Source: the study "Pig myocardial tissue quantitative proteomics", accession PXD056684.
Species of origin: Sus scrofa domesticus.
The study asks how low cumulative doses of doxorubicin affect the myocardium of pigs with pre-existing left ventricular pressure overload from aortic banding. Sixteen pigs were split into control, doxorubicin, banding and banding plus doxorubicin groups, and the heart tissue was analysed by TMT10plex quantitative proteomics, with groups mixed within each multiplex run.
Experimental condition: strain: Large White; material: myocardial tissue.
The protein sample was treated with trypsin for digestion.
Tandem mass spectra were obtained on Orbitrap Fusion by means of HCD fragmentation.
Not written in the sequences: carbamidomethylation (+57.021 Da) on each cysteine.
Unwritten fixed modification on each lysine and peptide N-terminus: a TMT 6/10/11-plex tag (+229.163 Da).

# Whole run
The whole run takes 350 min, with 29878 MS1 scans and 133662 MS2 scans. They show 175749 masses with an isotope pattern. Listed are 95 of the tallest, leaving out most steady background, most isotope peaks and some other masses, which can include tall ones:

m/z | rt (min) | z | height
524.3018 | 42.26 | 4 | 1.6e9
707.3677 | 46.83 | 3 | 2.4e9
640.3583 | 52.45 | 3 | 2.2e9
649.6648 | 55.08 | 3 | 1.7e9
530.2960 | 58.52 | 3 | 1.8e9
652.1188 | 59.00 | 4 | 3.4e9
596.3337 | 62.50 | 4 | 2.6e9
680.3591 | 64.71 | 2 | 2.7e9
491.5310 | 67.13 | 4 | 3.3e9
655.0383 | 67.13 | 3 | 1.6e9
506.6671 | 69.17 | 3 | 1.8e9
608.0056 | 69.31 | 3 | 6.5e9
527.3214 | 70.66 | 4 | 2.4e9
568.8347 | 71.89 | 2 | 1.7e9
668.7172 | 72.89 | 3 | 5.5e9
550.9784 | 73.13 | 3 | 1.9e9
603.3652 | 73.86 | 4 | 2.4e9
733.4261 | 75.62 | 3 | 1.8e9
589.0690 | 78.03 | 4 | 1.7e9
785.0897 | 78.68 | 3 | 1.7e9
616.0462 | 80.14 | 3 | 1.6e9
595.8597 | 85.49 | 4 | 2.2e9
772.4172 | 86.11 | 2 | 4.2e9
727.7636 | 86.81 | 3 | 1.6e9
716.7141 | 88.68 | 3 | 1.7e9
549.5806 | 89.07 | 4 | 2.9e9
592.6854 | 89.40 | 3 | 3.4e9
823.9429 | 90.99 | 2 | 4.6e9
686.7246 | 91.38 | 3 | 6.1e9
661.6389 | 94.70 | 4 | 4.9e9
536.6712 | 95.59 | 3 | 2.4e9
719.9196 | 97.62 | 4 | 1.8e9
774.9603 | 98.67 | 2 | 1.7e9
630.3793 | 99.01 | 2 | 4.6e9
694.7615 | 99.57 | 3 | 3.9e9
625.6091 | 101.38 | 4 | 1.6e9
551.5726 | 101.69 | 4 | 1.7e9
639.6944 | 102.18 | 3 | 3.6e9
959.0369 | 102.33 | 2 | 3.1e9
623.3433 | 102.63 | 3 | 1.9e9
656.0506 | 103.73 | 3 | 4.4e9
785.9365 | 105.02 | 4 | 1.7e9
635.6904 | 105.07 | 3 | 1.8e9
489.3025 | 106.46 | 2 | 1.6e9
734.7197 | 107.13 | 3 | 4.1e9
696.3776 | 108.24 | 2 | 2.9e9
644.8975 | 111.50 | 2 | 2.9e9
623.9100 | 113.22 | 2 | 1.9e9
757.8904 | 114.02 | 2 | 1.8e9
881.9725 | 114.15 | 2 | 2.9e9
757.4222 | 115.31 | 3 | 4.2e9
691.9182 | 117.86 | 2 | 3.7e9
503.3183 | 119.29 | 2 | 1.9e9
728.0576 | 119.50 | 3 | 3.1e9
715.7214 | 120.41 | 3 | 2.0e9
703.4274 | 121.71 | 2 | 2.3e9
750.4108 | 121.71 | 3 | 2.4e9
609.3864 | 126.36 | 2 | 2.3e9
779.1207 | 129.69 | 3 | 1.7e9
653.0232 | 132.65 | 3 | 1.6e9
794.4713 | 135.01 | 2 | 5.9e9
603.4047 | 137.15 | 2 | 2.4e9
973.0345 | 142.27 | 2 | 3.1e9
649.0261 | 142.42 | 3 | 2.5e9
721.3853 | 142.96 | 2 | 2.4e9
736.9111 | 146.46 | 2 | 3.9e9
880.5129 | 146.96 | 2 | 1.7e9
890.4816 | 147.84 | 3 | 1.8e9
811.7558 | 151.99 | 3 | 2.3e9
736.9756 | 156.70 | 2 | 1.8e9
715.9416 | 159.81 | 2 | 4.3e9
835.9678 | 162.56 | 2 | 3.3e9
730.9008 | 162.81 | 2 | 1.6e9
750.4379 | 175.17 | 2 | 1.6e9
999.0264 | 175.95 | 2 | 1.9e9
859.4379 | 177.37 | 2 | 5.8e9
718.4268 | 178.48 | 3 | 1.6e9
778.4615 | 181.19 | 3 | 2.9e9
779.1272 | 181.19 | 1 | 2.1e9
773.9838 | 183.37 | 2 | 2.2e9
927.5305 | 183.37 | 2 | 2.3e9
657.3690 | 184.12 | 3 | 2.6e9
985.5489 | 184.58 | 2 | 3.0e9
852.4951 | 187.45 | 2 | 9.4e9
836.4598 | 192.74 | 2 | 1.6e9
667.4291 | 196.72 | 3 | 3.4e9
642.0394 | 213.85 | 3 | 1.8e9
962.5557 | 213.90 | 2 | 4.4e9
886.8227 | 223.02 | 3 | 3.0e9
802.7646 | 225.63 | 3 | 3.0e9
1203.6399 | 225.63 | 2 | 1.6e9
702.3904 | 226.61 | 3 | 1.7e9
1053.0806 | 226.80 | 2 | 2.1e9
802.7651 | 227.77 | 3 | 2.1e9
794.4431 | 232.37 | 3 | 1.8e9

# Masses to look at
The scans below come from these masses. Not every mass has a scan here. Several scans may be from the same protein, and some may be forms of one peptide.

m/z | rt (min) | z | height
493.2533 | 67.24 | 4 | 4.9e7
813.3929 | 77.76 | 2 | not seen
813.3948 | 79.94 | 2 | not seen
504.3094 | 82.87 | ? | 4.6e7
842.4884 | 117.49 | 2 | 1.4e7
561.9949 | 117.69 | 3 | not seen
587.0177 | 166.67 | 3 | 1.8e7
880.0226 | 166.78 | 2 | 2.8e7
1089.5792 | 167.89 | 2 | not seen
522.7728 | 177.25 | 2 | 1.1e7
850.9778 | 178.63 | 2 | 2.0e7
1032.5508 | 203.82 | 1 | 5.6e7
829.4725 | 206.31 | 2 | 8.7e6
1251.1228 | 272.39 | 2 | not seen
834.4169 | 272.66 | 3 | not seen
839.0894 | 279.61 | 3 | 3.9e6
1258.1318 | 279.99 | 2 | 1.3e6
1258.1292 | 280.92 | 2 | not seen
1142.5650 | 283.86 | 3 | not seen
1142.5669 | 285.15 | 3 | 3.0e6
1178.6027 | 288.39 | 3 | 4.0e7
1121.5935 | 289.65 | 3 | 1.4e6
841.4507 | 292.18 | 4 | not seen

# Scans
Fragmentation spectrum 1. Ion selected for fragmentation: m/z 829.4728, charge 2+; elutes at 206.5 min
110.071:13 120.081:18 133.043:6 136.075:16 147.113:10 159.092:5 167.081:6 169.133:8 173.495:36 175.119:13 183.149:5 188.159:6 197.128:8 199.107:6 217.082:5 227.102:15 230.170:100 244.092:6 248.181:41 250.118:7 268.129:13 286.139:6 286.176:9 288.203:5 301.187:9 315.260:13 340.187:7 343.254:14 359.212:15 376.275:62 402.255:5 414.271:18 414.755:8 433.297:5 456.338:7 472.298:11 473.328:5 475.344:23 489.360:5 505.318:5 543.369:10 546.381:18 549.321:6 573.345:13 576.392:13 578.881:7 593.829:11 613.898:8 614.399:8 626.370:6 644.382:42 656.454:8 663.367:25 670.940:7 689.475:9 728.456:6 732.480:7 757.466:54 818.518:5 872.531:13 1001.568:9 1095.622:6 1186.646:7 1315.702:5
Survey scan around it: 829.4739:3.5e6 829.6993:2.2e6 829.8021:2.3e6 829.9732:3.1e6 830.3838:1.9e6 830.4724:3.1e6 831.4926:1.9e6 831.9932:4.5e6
Best hit: no confident match
Part of the spectrum fits: LISLTDENALAGNEELTVK (3+), giving y1 376.275, b2 456.338, y2 475.344, b3 543.369, y3 576.392, b4 656.454, y4 689.475, y5 818.518, b6 872.531, b7 1001.568, b9 1186.646

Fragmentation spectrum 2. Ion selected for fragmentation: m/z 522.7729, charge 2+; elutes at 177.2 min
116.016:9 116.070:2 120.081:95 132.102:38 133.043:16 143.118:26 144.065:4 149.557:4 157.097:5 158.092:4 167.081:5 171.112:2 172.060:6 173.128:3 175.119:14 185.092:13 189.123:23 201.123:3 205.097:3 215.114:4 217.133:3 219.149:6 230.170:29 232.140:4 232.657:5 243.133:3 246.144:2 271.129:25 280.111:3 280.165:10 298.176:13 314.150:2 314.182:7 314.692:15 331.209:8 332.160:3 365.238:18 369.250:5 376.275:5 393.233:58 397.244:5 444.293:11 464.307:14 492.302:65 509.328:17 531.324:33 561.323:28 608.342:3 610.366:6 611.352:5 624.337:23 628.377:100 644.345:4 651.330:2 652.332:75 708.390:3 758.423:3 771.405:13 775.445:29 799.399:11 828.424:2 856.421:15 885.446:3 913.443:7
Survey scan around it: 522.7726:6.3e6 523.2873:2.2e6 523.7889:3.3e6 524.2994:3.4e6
Best hit: YVCFGGL (very strong)
Source protein: Succinate-semialdehyde dehydrogenase (A0A8D1H8T6)
Peak identities:
ion	m/z
Imm-F	120.081
y1	132.102
Imm-C(cam)	133.043
y2-H2O	171.112
y2	189.123
internal FG	205.097
intact tag	230.170
y3	246.144
a1	365.238
b1	393.233
a2	464.307
b2	492.302
a3	624.337
b3	652.332
a4	771.405
b4	799.399
a5	828.424
b5	856.421
a6	885.446
b6	913.443

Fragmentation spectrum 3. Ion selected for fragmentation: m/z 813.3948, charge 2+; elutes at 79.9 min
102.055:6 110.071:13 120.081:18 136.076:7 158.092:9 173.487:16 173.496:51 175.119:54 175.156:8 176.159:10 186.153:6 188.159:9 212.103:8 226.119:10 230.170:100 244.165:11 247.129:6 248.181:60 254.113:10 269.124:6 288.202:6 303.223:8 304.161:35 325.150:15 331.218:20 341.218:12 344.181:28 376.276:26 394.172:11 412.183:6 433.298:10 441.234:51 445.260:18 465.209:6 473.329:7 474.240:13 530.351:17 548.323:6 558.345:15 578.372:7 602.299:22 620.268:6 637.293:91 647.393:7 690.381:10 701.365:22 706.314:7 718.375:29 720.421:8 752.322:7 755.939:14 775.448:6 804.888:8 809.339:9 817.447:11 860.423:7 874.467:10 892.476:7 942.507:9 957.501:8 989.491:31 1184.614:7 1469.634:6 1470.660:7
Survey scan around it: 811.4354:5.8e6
Best hit: TNLCVGN(+0.98)GFEER (very strong)
Source protein: Succinate-semialdehyde dehydrogenase (A0A8D1H8T6)
Peak identities:
ion	m/z
Imm-E	102.055
Imm-F	120.081
y1-NH3	158.092
y1	175.119
intact tag	230.170
a1	303.223
y2	304.161
b1	331.218
b2	445.260
a3	530.351
b3	558.345
y5-NH3	620.268
y5	637.293
a4	690.381
b4	718.375
y6	752.322
y7	809.339
b5	817.447
b6	874.467
b7	989.491

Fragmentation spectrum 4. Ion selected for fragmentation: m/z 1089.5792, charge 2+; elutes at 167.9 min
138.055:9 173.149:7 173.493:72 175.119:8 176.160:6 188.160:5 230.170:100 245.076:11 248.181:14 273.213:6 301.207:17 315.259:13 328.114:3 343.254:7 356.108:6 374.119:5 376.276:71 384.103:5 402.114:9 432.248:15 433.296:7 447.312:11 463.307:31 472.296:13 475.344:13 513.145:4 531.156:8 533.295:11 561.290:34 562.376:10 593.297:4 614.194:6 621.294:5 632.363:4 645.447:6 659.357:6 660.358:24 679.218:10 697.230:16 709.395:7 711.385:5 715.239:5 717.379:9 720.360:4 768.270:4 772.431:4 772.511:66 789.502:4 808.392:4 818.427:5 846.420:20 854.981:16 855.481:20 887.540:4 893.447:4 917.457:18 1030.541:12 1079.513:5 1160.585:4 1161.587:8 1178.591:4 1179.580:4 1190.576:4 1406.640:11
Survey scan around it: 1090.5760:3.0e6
Best hit: AMEVGEALCTDPLVSK (very strong)
Source protein: Succinate-semialdehyde dehydrogenase (A0A8D1H8T6)
Peak identities:
ion	m/z
intact tag	230.170
a1	273.213
b1	301.207
y1	376.276
b2	432.248
y2	463.307
a3	533.295
b3	561.290
y3	562.376
a4	632.363
b4	660.358
b5	717.379
y5	772.511
a6	818.427
b6	846.420
y6	887.540
b7	917.457
b8	1030.541
b9	1190.576
b11	1406.640

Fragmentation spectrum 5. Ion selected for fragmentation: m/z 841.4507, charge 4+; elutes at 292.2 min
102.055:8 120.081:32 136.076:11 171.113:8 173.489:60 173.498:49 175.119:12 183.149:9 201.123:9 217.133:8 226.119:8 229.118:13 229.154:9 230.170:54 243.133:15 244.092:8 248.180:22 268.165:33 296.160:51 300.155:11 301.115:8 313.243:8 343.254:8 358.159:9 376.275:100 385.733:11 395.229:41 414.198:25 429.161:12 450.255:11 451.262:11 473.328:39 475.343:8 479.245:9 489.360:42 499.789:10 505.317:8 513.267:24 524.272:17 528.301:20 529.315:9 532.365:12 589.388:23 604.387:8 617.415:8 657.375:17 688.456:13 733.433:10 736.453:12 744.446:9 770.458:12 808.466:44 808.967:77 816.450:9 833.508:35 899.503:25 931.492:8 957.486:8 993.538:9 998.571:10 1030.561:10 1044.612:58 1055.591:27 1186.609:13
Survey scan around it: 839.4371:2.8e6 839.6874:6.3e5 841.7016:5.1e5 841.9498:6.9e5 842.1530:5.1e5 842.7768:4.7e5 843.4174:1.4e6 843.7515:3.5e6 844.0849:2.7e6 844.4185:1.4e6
Best hit: VAEQLEVGMVGVNEGLISSVECPFGGVK (strong)
Source protein: Succinate-semialdehyde dehydrogenase (A0A8D1H8T6)
Peak identities:
ion	m/z
Imm-E	102.055
Imm-F	120.081
intact tag	230.170
internal EGL	300.155
internal NEG	301.115
y1	376.275
internal NEGL	414.198
y2	475.343
b3	529.315
y3	532.365
y4	589.388
b4	657.375
y5	736.453
b5	770.458
y6	833.508
b6	899.503
y7	993.538
b7	998.571
b8	1055.591

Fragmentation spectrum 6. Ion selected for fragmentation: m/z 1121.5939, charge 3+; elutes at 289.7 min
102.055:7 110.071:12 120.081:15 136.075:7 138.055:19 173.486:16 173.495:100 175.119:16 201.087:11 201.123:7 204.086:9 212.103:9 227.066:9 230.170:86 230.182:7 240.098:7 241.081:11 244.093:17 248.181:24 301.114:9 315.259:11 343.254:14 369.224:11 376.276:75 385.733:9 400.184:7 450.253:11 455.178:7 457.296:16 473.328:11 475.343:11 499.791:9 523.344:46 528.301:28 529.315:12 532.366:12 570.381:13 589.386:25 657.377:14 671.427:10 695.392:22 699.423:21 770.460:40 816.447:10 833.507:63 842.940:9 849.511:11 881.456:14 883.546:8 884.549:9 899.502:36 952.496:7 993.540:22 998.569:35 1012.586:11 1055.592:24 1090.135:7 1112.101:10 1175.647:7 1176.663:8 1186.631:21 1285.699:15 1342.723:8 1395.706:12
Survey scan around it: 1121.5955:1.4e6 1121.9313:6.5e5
The same neutral mass as scan 5, in a different charge state, but 3 min earlier. The peaks in common include that scan's b7, b8, y1, y2, y3, y4, y6 and y7.
Best hit: VAEQLEVGMVGVNEGLISSVECPFGGVK (very strong)
Source protein: Succinate-semialdehyde dehydrogenase (A0A8D1H8T6)
Peak identities:
ion	m/z
Imm-E	102.055
Imm-F	120.081
intact tag	230.170
internal NEG	301.114
y1	376.276
internal GVNE	400.184
y2	475.343
b3	529.315
y3	532.366
y4	589.386
b4	657.377
b5	770.460
y6	833.507
b6	899.502
y16-H2O²⁺	952.496
y7	993.540
b7	998.569
b8	1055.592
b9	1186.631
b10	1285.699
b11	1342.723
y11	1395.706

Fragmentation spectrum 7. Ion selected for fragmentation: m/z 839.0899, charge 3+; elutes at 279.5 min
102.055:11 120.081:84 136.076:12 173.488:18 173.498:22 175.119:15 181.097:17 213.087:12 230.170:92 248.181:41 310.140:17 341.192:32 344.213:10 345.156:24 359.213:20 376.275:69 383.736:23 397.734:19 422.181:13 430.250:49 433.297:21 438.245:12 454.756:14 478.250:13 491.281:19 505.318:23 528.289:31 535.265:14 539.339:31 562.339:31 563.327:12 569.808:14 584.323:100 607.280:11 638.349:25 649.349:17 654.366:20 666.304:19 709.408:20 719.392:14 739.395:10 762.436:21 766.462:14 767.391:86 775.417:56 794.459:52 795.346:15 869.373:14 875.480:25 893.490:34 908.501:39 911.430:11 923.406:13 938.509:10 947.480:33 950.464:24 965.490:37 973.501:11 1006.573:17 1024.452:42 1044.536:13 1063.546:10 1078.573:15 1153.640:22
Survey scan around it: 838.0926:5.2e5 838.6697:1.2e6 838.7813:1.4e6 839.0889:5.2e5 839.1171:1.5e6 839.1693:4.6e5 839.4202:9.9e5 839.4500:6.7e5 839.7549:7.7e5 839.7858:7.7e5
Best hit: NFFEPTLLSNVTQEMLCSR (very strong)
Source protein: Succinate-semialdehyde dehydrogenase (A0A8D1H8T6)
Peak identities:
ion	m/z
Imm-E	102.055
Imm-F	120.081
y1	175.119
intact tag	230.170
b1	344.213
y3	422.181
b2	491.281
y4	535.265
b3	638.349
y5	666.304
a4	739.395
b4	767.391
y6	795.346
y7	923.406
b6-H2O	947.480
b6	965.490
y8	1024.452
b7	1078.573

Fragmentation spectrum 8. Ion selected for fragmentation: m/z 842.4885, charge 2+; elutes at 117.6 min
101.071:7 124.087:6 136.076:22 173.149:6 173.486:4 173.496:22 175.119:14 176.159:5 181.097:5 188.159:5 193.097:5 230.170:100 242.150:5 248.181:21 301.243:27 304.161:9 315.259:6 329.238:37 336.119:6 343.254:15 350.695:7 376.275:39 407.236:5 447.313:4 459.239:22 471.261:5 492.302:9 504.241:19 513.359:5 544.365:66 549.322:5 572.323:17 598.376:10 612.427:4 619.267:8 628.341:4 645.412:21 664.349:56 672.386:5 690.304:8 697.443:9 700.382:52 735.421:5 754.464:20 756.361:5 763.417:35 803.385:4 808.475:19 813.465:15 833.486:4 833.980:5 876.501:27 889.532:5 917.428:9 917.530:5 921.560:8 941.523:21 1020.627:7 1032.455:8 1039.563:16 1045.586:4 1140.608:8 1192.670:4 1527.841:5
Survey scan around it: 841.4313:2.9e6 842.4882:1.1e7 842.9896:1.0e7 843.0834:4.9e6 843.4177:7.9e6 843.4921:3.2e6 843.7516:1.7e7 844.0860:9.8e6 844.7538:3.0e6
Best hit: VYGDVIYTPAK (very strong)
Source protein: Succinate-semialdehyde dehydrogenase (A0A8D1H8T6)
Peak identities:
ion	m/z
Imm-Y	136.076
intact tag	230.170
a1	301.243
b1	329.238
internal YGD	336.119
y1	376.275
y2	447.313
b2	492.302
y3	544.365
b3	549.322
y4	645.412
b4	664.349
a5	735.421
b5	763.417
y5	808.475
p-H2O²⁺	833.486
p-NH3²⁺	833.980
b6	876.501
y6	921.560
y7	1020.627
b7	1039.563
b8	1140.608
y9	1192.670
Probable second peptide in the scan: NDLQLQVQAEQDNLADAEER (3+), giving y1 175.119, y2 304.161, b2 459.239, y4 504.241, b3 572.323, y5 619.267, y6 690.304, b4 700.382, y7 803.385, b5 813.465, y8 917.428, b6 941.523, y9 1032.455

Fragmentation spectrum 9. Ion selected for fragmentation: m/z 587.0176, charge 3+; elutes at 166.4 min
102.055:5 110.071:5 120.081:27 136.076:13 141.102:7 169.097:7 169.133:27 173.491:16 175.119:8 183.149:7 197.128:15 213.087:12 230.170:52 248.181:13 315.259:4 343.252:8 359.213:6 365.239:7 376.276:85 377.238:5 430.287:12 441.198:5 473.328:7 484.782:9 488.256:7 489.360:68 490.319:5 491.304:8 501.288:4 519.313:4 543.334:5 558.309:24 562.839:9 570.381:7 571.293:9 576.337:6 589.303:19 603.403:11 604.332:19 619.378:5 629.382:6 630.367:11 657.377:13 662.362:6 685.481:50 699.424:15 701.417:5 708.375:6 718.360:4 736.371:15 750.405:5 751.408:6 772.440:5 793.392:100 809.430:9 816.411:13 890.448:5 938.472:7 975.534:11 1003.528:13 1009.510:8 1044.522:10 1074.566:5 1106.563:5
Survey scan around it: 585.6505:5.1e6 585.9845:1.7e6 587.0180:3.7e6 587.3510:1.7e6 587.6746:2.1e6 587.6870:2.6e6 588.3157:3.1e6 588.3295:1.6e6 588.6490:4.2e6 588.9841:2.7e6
Best hit: EETFGPLAPVIK (very strong)
Source protein: Succinate-semialdehyde dehydrogenase (A0A8D1H8T6)
Peak identities:
ion	m/z
Imm-E	102.055
Imm-F	120.081
internal AP-CO	141.102
internal AP	169.097
internal PV-CO	169.133
internal PV	197.128
intact tag	230.170
b1	359.213
y1	376.276
b2	488.256
y2	489.360
b3-H2O	571.293
b3	589.303
y4	685.481
a4	708.375
b4-H2O	718.360
b4	736.371
b5	793.392
b6	890.448
a7	975.534
b7	1003.528
b8	1074.566

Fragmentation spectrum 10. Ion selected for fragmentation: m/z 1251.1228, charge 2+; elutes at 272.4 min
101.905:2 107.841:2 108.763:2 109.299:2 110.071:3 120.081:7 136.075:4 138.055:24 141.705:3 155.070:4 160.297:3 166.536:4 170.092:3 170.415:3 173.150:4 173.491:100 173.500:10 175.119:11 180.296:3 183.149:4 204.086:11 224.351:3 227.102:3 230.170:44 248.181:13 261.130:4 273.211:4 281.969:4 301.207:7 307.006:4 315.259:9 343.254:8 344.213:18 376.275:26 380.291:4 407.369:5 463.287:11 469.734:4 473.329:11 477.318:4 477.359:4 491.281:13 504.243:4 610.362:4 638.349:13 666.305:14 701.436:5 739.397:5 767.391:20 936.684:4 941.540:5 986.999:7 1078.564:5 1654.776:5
Best hit: NFFEPTLLSNVTQDMLCSR (strong)
Source protein: a variant or close relative of Succinate-semialdehyde dehydrogenase (A0A8D1H8T6)
Peak identities:
ion	m/z
Imm-F	120.081
y1	175.119
intact tag	230.170
b1	344.213
a2	463.287
b2	491.281
b3	638.349
y5	666.305
a4	739.397
b4	767.391

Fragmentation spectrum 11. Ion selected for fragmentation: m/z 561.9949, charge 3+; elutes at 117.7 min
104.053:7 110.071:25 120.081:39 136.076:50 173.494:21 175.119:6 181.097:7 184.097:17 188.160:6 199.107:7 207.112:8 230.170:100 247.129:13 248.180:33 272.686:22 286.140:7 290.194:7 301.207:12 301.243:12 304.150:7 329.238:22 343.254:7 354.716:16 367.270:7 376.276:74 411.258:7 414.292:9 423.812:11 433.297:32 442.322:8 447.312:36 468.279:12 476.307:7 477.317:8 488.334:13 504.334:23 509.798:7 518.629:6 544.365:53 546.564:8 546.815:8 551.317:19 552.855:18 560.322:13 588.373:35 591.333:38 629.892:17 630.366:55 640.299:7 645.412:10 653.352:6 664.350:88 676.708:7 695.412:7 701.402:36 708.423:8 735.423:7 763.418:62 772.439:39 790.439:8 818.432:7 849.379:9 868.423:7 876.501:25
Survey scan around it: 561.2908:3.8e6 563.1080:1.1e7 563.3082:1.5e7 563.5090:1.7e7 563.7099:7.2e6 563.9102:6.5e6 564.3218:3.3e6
The same neutral mass as scan 8, in a different charge state and at about the same time. The peaks in common include that scan's b1, b4, b5, b6, y1, y2, y3 and y4.
Best hit: VYGDVIYTPAK (very strong)
Source protein: Succinate-semialdehyde dehydrogenase (A0A8D1H8T6)
Peak identities:
ion	m/z
Imm-Y	136.076
intact tag	230.170
y3²⁺	272.686
a1	301.243
b1	329.238
y1	376.276
y2	447.312
y3	544.365
y4	645.412
b4	664.350
a5	735.423
b5	763.418
b6	876.501

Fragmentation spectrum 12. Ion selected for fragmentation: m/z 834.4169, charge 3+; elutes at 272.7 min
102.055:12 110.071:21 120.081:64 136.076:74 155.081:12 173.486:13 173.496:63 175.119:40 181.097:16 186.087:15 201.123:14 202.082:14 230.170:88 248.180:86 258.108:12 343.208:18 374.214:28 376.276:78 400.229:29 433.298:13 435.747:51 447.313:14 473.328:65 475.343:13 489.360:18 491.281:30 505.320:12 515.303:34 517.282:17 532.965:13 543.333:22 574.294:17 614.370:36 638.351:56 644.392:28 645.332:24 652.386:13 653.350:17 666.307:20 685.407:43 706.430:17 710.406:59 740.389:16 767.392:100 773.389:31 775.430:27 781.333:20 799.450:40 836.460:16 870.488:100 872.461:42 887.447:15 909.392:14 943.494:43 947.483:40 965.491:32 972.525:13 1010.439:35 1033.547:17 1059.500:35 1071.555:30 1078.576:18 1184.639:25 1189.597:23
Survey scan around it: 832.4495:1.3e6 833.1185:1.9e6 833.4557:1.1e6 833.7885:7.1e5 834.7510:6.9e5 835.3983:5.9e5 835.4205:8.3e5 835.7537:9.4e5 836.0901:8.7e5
The same neutral mass as scan 10, at another charge and at about the same time. The peaks in common include that scan's b2, b3, b4, y1 and y5.
Best hit: NFFEPTLLSNVTQDMLCSR (very strong)
Source protein: a variant or close relative of Succinate-semialdehyde dehydrogenase (A0A8D1H8T6)
Peak identities:
ion	m/z
Imm-E	102.055
Imm-F	120.081
y1	175.119
intact tag	230.170
b2	491.281
b3	638.351
y5	666.307
b4	767.392
y6	781.333
y7	909.392
b6-H2O	947.483
b6	965.491
y8	1010.439
b7	1078.576

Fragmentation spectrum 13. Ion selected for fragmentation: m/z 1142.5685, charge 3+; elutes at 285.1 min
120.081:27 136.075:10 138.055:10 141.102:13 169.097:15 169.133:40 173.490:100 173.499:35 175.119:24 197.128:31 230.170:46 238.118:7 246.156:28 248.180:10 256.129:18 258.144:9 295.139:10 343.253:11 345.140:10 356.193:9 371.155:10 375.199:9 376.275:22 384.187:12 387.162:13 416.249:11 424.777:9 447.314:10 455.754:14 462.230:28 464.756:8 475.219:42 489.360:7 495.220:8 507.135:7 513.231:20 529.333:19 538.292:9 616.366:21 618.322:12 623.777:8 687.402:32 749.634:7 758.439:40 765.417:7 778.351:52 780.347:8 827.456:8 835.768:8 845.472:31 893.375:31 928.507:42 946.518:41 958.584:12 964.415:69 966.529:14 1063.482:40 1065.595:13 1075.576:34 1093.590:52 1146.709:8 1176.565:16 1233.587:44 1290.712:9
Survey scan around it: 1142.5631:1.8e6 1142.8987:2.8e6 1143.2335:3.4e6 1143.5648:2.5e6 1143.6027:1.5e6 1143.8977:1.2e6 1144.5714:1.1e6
Best hit: WLSAASTFPVYDPASGAELGLVADCGVSEAR (very strong)
Source protein: Succinate-semialdehyde dehydrogenase (A0A8D1H8T6)
Peak identities:
ion	m/z
Imm-F	120.081
Imm-Y	136.075
internal PA-CO	141.102
internal PA	169.097
internal PV-CO	169.133
y1	175.119
internal PV	197.128
intact tag	230.170
internal PAS-H2O	238.118
y2	246.156
internal PAS	256.129
internal SGAE	345.140
internal DPAS	371.155
y3	375.199
internal PASGA	384.187
b1	416.249
y4	462.230
internal PVYD	475.219
internal PASGAE	513.231
b2	529.333
b3	616.366
y6	618.322
b4	687.402
b5	758.439
y7	778.351
b6-H2O	827.456
b6	845.472
y8	893.375
b7-H2O	928.507
b7	946.518
y9	964.415
y10	1063.482
a8	1065.595
b8-H2O	1075.576
b8	1093.590
y11	1176.565
y12	1233.587

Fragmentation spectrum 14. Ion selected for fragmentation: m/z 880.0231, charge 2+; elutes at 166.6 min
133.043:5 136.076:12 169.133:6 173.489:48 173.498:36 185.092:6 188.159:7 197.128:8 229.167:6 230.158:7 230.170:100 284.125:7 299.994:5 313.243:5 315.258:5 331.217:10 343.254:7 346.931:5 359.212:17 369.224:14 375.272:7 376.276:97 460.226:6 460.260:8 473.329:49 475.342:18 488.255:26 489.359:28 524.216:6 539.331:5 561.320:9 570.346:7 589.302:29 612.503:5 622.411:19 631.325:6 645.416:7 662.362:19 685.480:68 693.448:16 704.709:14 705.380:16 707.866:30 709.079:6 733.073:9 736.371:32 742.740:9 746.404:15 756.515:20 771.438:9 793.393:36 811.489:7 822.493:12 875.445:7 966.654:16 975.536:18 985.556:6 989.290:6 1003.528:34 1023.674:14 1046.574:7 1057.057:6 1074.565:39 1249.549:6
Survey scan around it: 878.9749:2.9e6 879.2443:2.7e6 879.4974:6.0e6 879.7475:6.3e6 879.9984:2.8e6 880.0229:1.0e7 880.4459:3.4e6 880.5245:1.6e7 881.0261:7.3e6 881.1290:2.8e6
The same neutral mass as scan 9, at another charge and at about the same time. Shared peaks include that scan's b3, b4, b5, b7, b8, y1, y2 and y4.
Best hit: EETFGPLAPVIK (very strong)
Source protein: Succinate-semialdehyde dehydrogenase (A0A8D1H8T6)
Peak identities:
ion	m/z
internal PV-CO	169.133
internal PV	197.128
intact tag	230.170
a1	331.217
b1	359.212
y1	376.276
a2	460.260
b2	488.255
y2	489.359
b3	589.302
y4	685.480
b4	736.371
y5	756.515
b5	793.393
y7	966.654
a7	975.536
b7	1003.528
y8	1023.674
a8	1046.574
b8	1074.565

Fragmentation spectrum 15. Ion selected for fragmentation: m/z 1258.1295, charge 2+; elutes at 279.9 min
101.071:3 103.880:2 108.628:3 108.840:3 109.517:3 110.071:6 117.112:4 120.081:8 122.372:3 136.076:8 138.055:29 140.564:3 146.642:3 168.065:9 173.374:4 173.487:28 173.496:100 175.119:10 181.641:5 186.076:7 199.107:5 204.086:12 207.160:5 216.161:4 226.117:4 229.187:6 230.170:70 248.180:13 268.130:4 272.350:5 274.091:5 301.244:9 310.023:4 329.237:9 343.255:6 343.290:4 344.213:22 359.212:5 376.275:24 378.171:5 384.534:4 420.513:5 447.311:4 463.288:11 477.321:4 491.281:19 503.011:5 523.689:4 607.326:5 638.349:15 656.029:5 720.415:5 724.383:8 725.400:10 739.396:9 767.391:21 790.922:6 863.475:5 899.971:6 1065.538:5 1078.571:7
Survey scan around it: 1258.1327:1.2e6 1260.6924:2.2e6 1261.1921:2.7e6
The same neutral mass as scan 7, at another charge and at about the same time. Shared peaks include that scan's b1, b2, b3, b4, b7 and y1.
Best hit: NFFEPTLLSNVTQEMLCSR (strong)
Source protein: Succinate-semialdehyde dehydrogenase (A0A8D1H8T6)
Peak identities:
ion	m/z
Imm-Q	101.071
Imm-F	120.081
y1	175.119
intact tag	230.170
b1	344.213
a2	463.288
b2	491.281
b3	638.349
a4	739.396
b4	767.391
b7	1078.571

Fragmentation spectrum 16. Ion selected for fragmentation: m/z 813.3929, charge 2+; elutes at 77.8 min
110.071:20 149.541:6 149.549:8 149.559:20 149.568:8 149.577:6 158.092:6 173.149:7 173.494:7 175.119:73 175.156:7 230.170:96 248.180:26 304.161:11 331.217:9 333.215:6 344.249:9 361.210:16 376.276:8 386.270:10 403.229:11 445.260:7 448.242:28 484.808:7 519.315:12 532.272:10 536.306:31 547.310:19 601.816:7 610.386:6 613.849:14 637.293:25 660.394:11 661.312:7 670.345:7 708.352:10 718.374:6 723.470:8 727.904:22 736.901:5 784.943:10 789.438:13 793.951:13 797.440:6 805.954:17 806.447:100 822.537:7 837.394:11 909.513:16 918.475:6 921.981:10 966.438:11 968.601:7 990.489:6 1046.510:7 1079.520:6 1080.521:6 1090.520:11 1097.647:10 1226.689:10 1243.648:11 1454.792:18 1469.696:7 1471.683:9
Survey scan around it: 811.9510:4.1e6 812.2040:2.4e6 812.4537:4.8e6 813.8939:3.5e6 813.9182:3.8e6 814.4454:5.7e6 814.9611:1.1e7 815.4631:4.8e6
The same precursor as scan 3, but 2 min earlier. The peaks in common include scan 3's b1, b2, b4, y1, y2 and y5.
Best hit: TNLCVGN(+0.98)GFEER (moderate)
Source protein: Succinate-semialdehyde dehydrogenase (A0A8D1H8T6), if the peptide is right
Peak identities:
ion	m/z
y1-NH3	158.092
y1	175.119
intact tag	230.170
y2	304.161
b1	331.217
b2	445.260
y5	637.293
b4	718.374
b8	1046.510

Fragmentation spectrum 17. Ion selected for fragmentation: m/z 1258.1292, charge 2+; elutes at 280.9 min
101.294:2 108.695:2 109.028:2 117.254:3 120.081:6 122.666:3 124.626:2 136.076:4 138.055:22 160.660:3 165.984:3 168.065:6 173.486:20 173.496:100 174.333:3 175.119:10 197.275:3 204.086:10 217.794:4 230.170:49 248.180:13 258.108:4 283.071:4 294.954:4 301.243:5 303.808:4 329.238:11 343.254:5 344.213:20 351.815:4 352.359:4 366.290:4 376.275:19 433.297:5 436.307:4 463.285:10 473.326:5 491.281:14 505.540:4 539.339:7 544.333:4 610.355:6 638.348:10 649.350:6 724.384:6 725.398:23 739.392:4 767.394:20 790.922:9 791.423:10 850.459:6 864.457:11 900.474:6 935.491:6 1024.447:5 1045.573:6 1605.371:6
Same precursor as scan 15. Shared peaks include that scan's b1, b2, b3, b4 and y1.
Best hit: NFFEPTLLSNVTQEMLCSR (strong)
Source protein: Succinate-semialdehyde dehydrogenase (A0A8D1H8T6)
Peak identities:
ion	m/z
Imm-F	120.081
y1	175.119
intact tag	230.170
b1	344.213
a2	463.285
b2	491.281
a3	610.355
b3	638.348
b4	767.394
y8	1024.447

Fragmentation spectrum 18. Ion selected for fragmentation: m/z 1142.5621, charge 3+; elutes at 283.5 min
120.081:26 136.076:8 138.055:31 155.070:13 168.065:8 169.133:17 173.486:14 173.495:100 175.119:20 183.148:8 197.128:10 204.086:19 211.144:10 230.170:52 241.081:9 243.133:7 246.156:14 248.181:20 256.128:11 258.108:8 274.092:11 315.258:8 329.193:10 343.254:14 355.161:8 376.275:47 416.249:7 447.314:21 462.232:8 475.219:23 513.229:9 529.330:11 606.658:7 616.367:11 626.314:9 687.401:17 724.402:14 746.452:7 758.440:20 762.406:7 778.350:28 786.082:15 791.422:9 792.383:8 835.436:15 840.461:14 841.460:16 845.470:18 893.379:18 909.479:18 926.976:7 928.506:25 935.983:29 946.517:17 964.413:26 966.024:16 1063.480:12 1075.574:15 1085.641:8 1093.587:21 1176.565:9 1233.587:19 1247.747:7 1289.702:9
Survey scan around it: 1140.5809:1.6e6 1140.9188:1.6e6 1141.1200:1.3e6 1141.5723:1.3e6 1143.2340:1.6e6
Same precursor as scan 13, but 2 min earlier. The peaks in common include scan 13's y2, y4, y7, y8, y9, y10, y11 and y12.
Best hit: WLSAASTFPVYDPASGAELGLVADCGVSEAR (very strong)
Source protein: Succinate-semialdehyde dehydrogenase (A0A8D1H8T6)
Peak identities:
ion	m/z
Imm-F	120.081
Imm-Y	136.076
y1	175.119
intact tag	230.170
y2	246.156
internal PAS	256.128
internal GAE	258.108
b1	416.249
y4	462.232
internal PVYD	475.219
internal PASGAE	513.229
b2	529.330
b3	616.367
b4	687.401
b5	758.440
y7	778.350
b6	845.470
y8	893.379
b7-H2O	928.506
b7	946.517
y9	964.413
y10	1063.480
b8-H2O	1075.574
b8	1093.587
y11	1176.565
y12	1233.587
b10	1289.702

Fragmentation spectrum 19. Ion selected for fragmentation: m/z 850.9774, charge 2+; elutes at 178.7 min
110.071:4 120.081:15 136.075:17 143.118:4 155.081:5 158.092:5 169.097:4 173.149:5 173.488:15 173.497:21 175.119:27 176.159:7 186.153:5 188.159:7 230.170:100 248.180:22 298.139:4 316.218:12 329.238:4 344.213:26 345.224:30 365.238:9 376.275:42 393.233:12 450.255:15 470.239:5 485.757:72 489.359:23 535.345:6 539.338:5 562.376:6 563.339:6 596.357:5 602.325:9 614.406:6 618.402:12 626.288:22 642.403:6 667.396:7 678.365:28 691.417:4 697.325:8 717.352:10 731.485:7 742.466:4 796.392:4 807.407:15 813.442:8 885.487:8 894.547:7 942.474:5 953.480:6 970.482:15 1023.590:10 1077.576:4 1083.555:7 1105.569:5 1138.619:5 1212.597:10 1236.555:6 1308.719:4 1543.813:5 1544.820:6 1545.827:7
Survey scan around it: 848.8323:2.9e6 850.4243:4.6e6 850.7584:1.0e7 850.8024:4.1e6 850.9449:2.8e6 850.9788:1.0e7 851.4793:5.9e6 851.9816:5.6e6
Best hit: YGIDEYLELK (very strong)
Source protein: Succinate-semialdehyde dehydrogenase (A0A8D1H8T6)
Peak identities:
ion	m/z
Imm-Y	136.075
intact tag	230.170
a1	365.238
y1	376.275
b1	393.233
b2	450.255
y2	489.359
a3	535.345
b3	563.339
y3	618.402
b4	678.365
y4	731.485
b5	807.407
y5	894.547
y6	1023.590
b7	1083.555
y7	1138.619
b8	1212.597
y9	1308.719
Probable second peptide in the scan: VLAENEYGIGLPAETAESVK (3+), giving y3 562.376, b4 642.403, y4 691.417, b6 885.487, b8 1105.569

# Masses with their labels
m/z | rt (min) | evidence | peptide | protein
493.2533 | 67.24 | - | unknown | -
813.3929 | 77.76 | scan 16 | TNLCVGN(+0.98)GFEER (uncertain) | Succinate-semialdehyde dehydrogenase (A0A8D1H8T6), if the peptide is right
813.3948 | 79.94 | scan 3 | TNLCVGN(+0.98)GFEER | Succinate-semialdehyde dehydrogenase (A0A8D1H8T6)
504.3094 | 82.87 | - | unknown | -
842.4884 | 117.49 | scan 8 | VYGDVIYTPAK | Succinate-semialdehyde dehydrogenase (A0A8D1H8T6)
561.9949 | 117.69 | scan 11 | VYGDVIYTPAK | Succinate-semialdehyde dehydrogenase (A0A8D1H8T6)
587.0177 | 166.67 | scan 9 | EETFGPLAPVIK | Succinate-semialdehyde dehydrogenase (A0A8D1H8T6)
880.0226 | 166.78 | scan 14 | EETFGPLAPVIK | Succinate-semialdehyde dehydrogenase (A0A8D1H8T6)
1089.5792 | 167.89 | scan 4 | AMEVGEALCTDPLVSK | Succinate-semialdehyde dehydrogenase (A0A8D1H8T6)
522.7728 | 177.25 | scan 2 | YVCFGGL | Succinate-semialdehyde dehydrogenase (A0A8D1H8T6)
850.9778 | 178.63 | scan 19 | YGIDEYLELK | Succinate-semialdehyde dehydrogenase (A0A8D1H8T6)
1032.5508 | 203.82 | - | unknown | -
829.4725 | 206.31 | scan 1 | unknown | -
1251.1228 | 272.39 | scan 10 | NFFEPTLLSNVTQDMLCSR | a variant or close relative of Succinate-semialdehyde dehydrogenase (A0A8D1H8T6)
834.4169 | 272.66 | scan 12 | NFFEPTLLSNVTQDMLCSR | a variant or close relative of Succinate-semialdehyde dehydrogenase (A0A8D1H8T6)
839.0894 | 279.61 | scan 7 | NFFEPTLLSNVTQEMLCSR | Succinate-semialdehyde dehydrogenase (A0A8D1H8T6)
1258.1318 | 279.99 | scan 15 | NFFEPTLLSNVTQEMLCSR | Succinate-semialdehyde dehydrogenase (A0A8D1H8T6)
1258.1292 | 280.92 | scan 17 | NFFEPTLLSNVTQEMLCSR | Succinate-semialdehyde dehydrogenase (A0A8D1H8T6)
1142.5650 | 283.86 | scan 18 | WLSAASTFPVYDPASGAELGLVADCGVSEAR | Succinate-semialdehyde dehydrogenase (A0A8D1H8T6)
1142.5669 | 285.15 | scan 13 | WLSAASTFPVYDPASGAELGLVADCGVSEAR | Succinate-semialdehyde dehydrogenase (A0A8D1H8T6)
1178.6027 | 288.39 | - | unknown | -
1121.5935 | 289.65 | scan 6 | VAEQLEVGMVGVNEGLISSVECPFGGVK | Succinate-semialdehyde dehydrogenase (A0A8D1H8T6)
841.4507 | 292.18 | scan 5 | VAEQLEVGMVGVNEGLISSVECPFGGVK | Succinate-semialdehyde dehydrogenase (A0A8D1H8T6)

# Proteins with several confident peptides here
- Scans 2, 3, 4, 5, 6, 7, 8, 9, 10, 11, 12, 13, 14, 15, 17, 18 and 19: 10 peptides of Succinate-semialdehyde dehydrogenase (A0A8D1H8T6) or of its close relatives. Scan 16 may belong here too.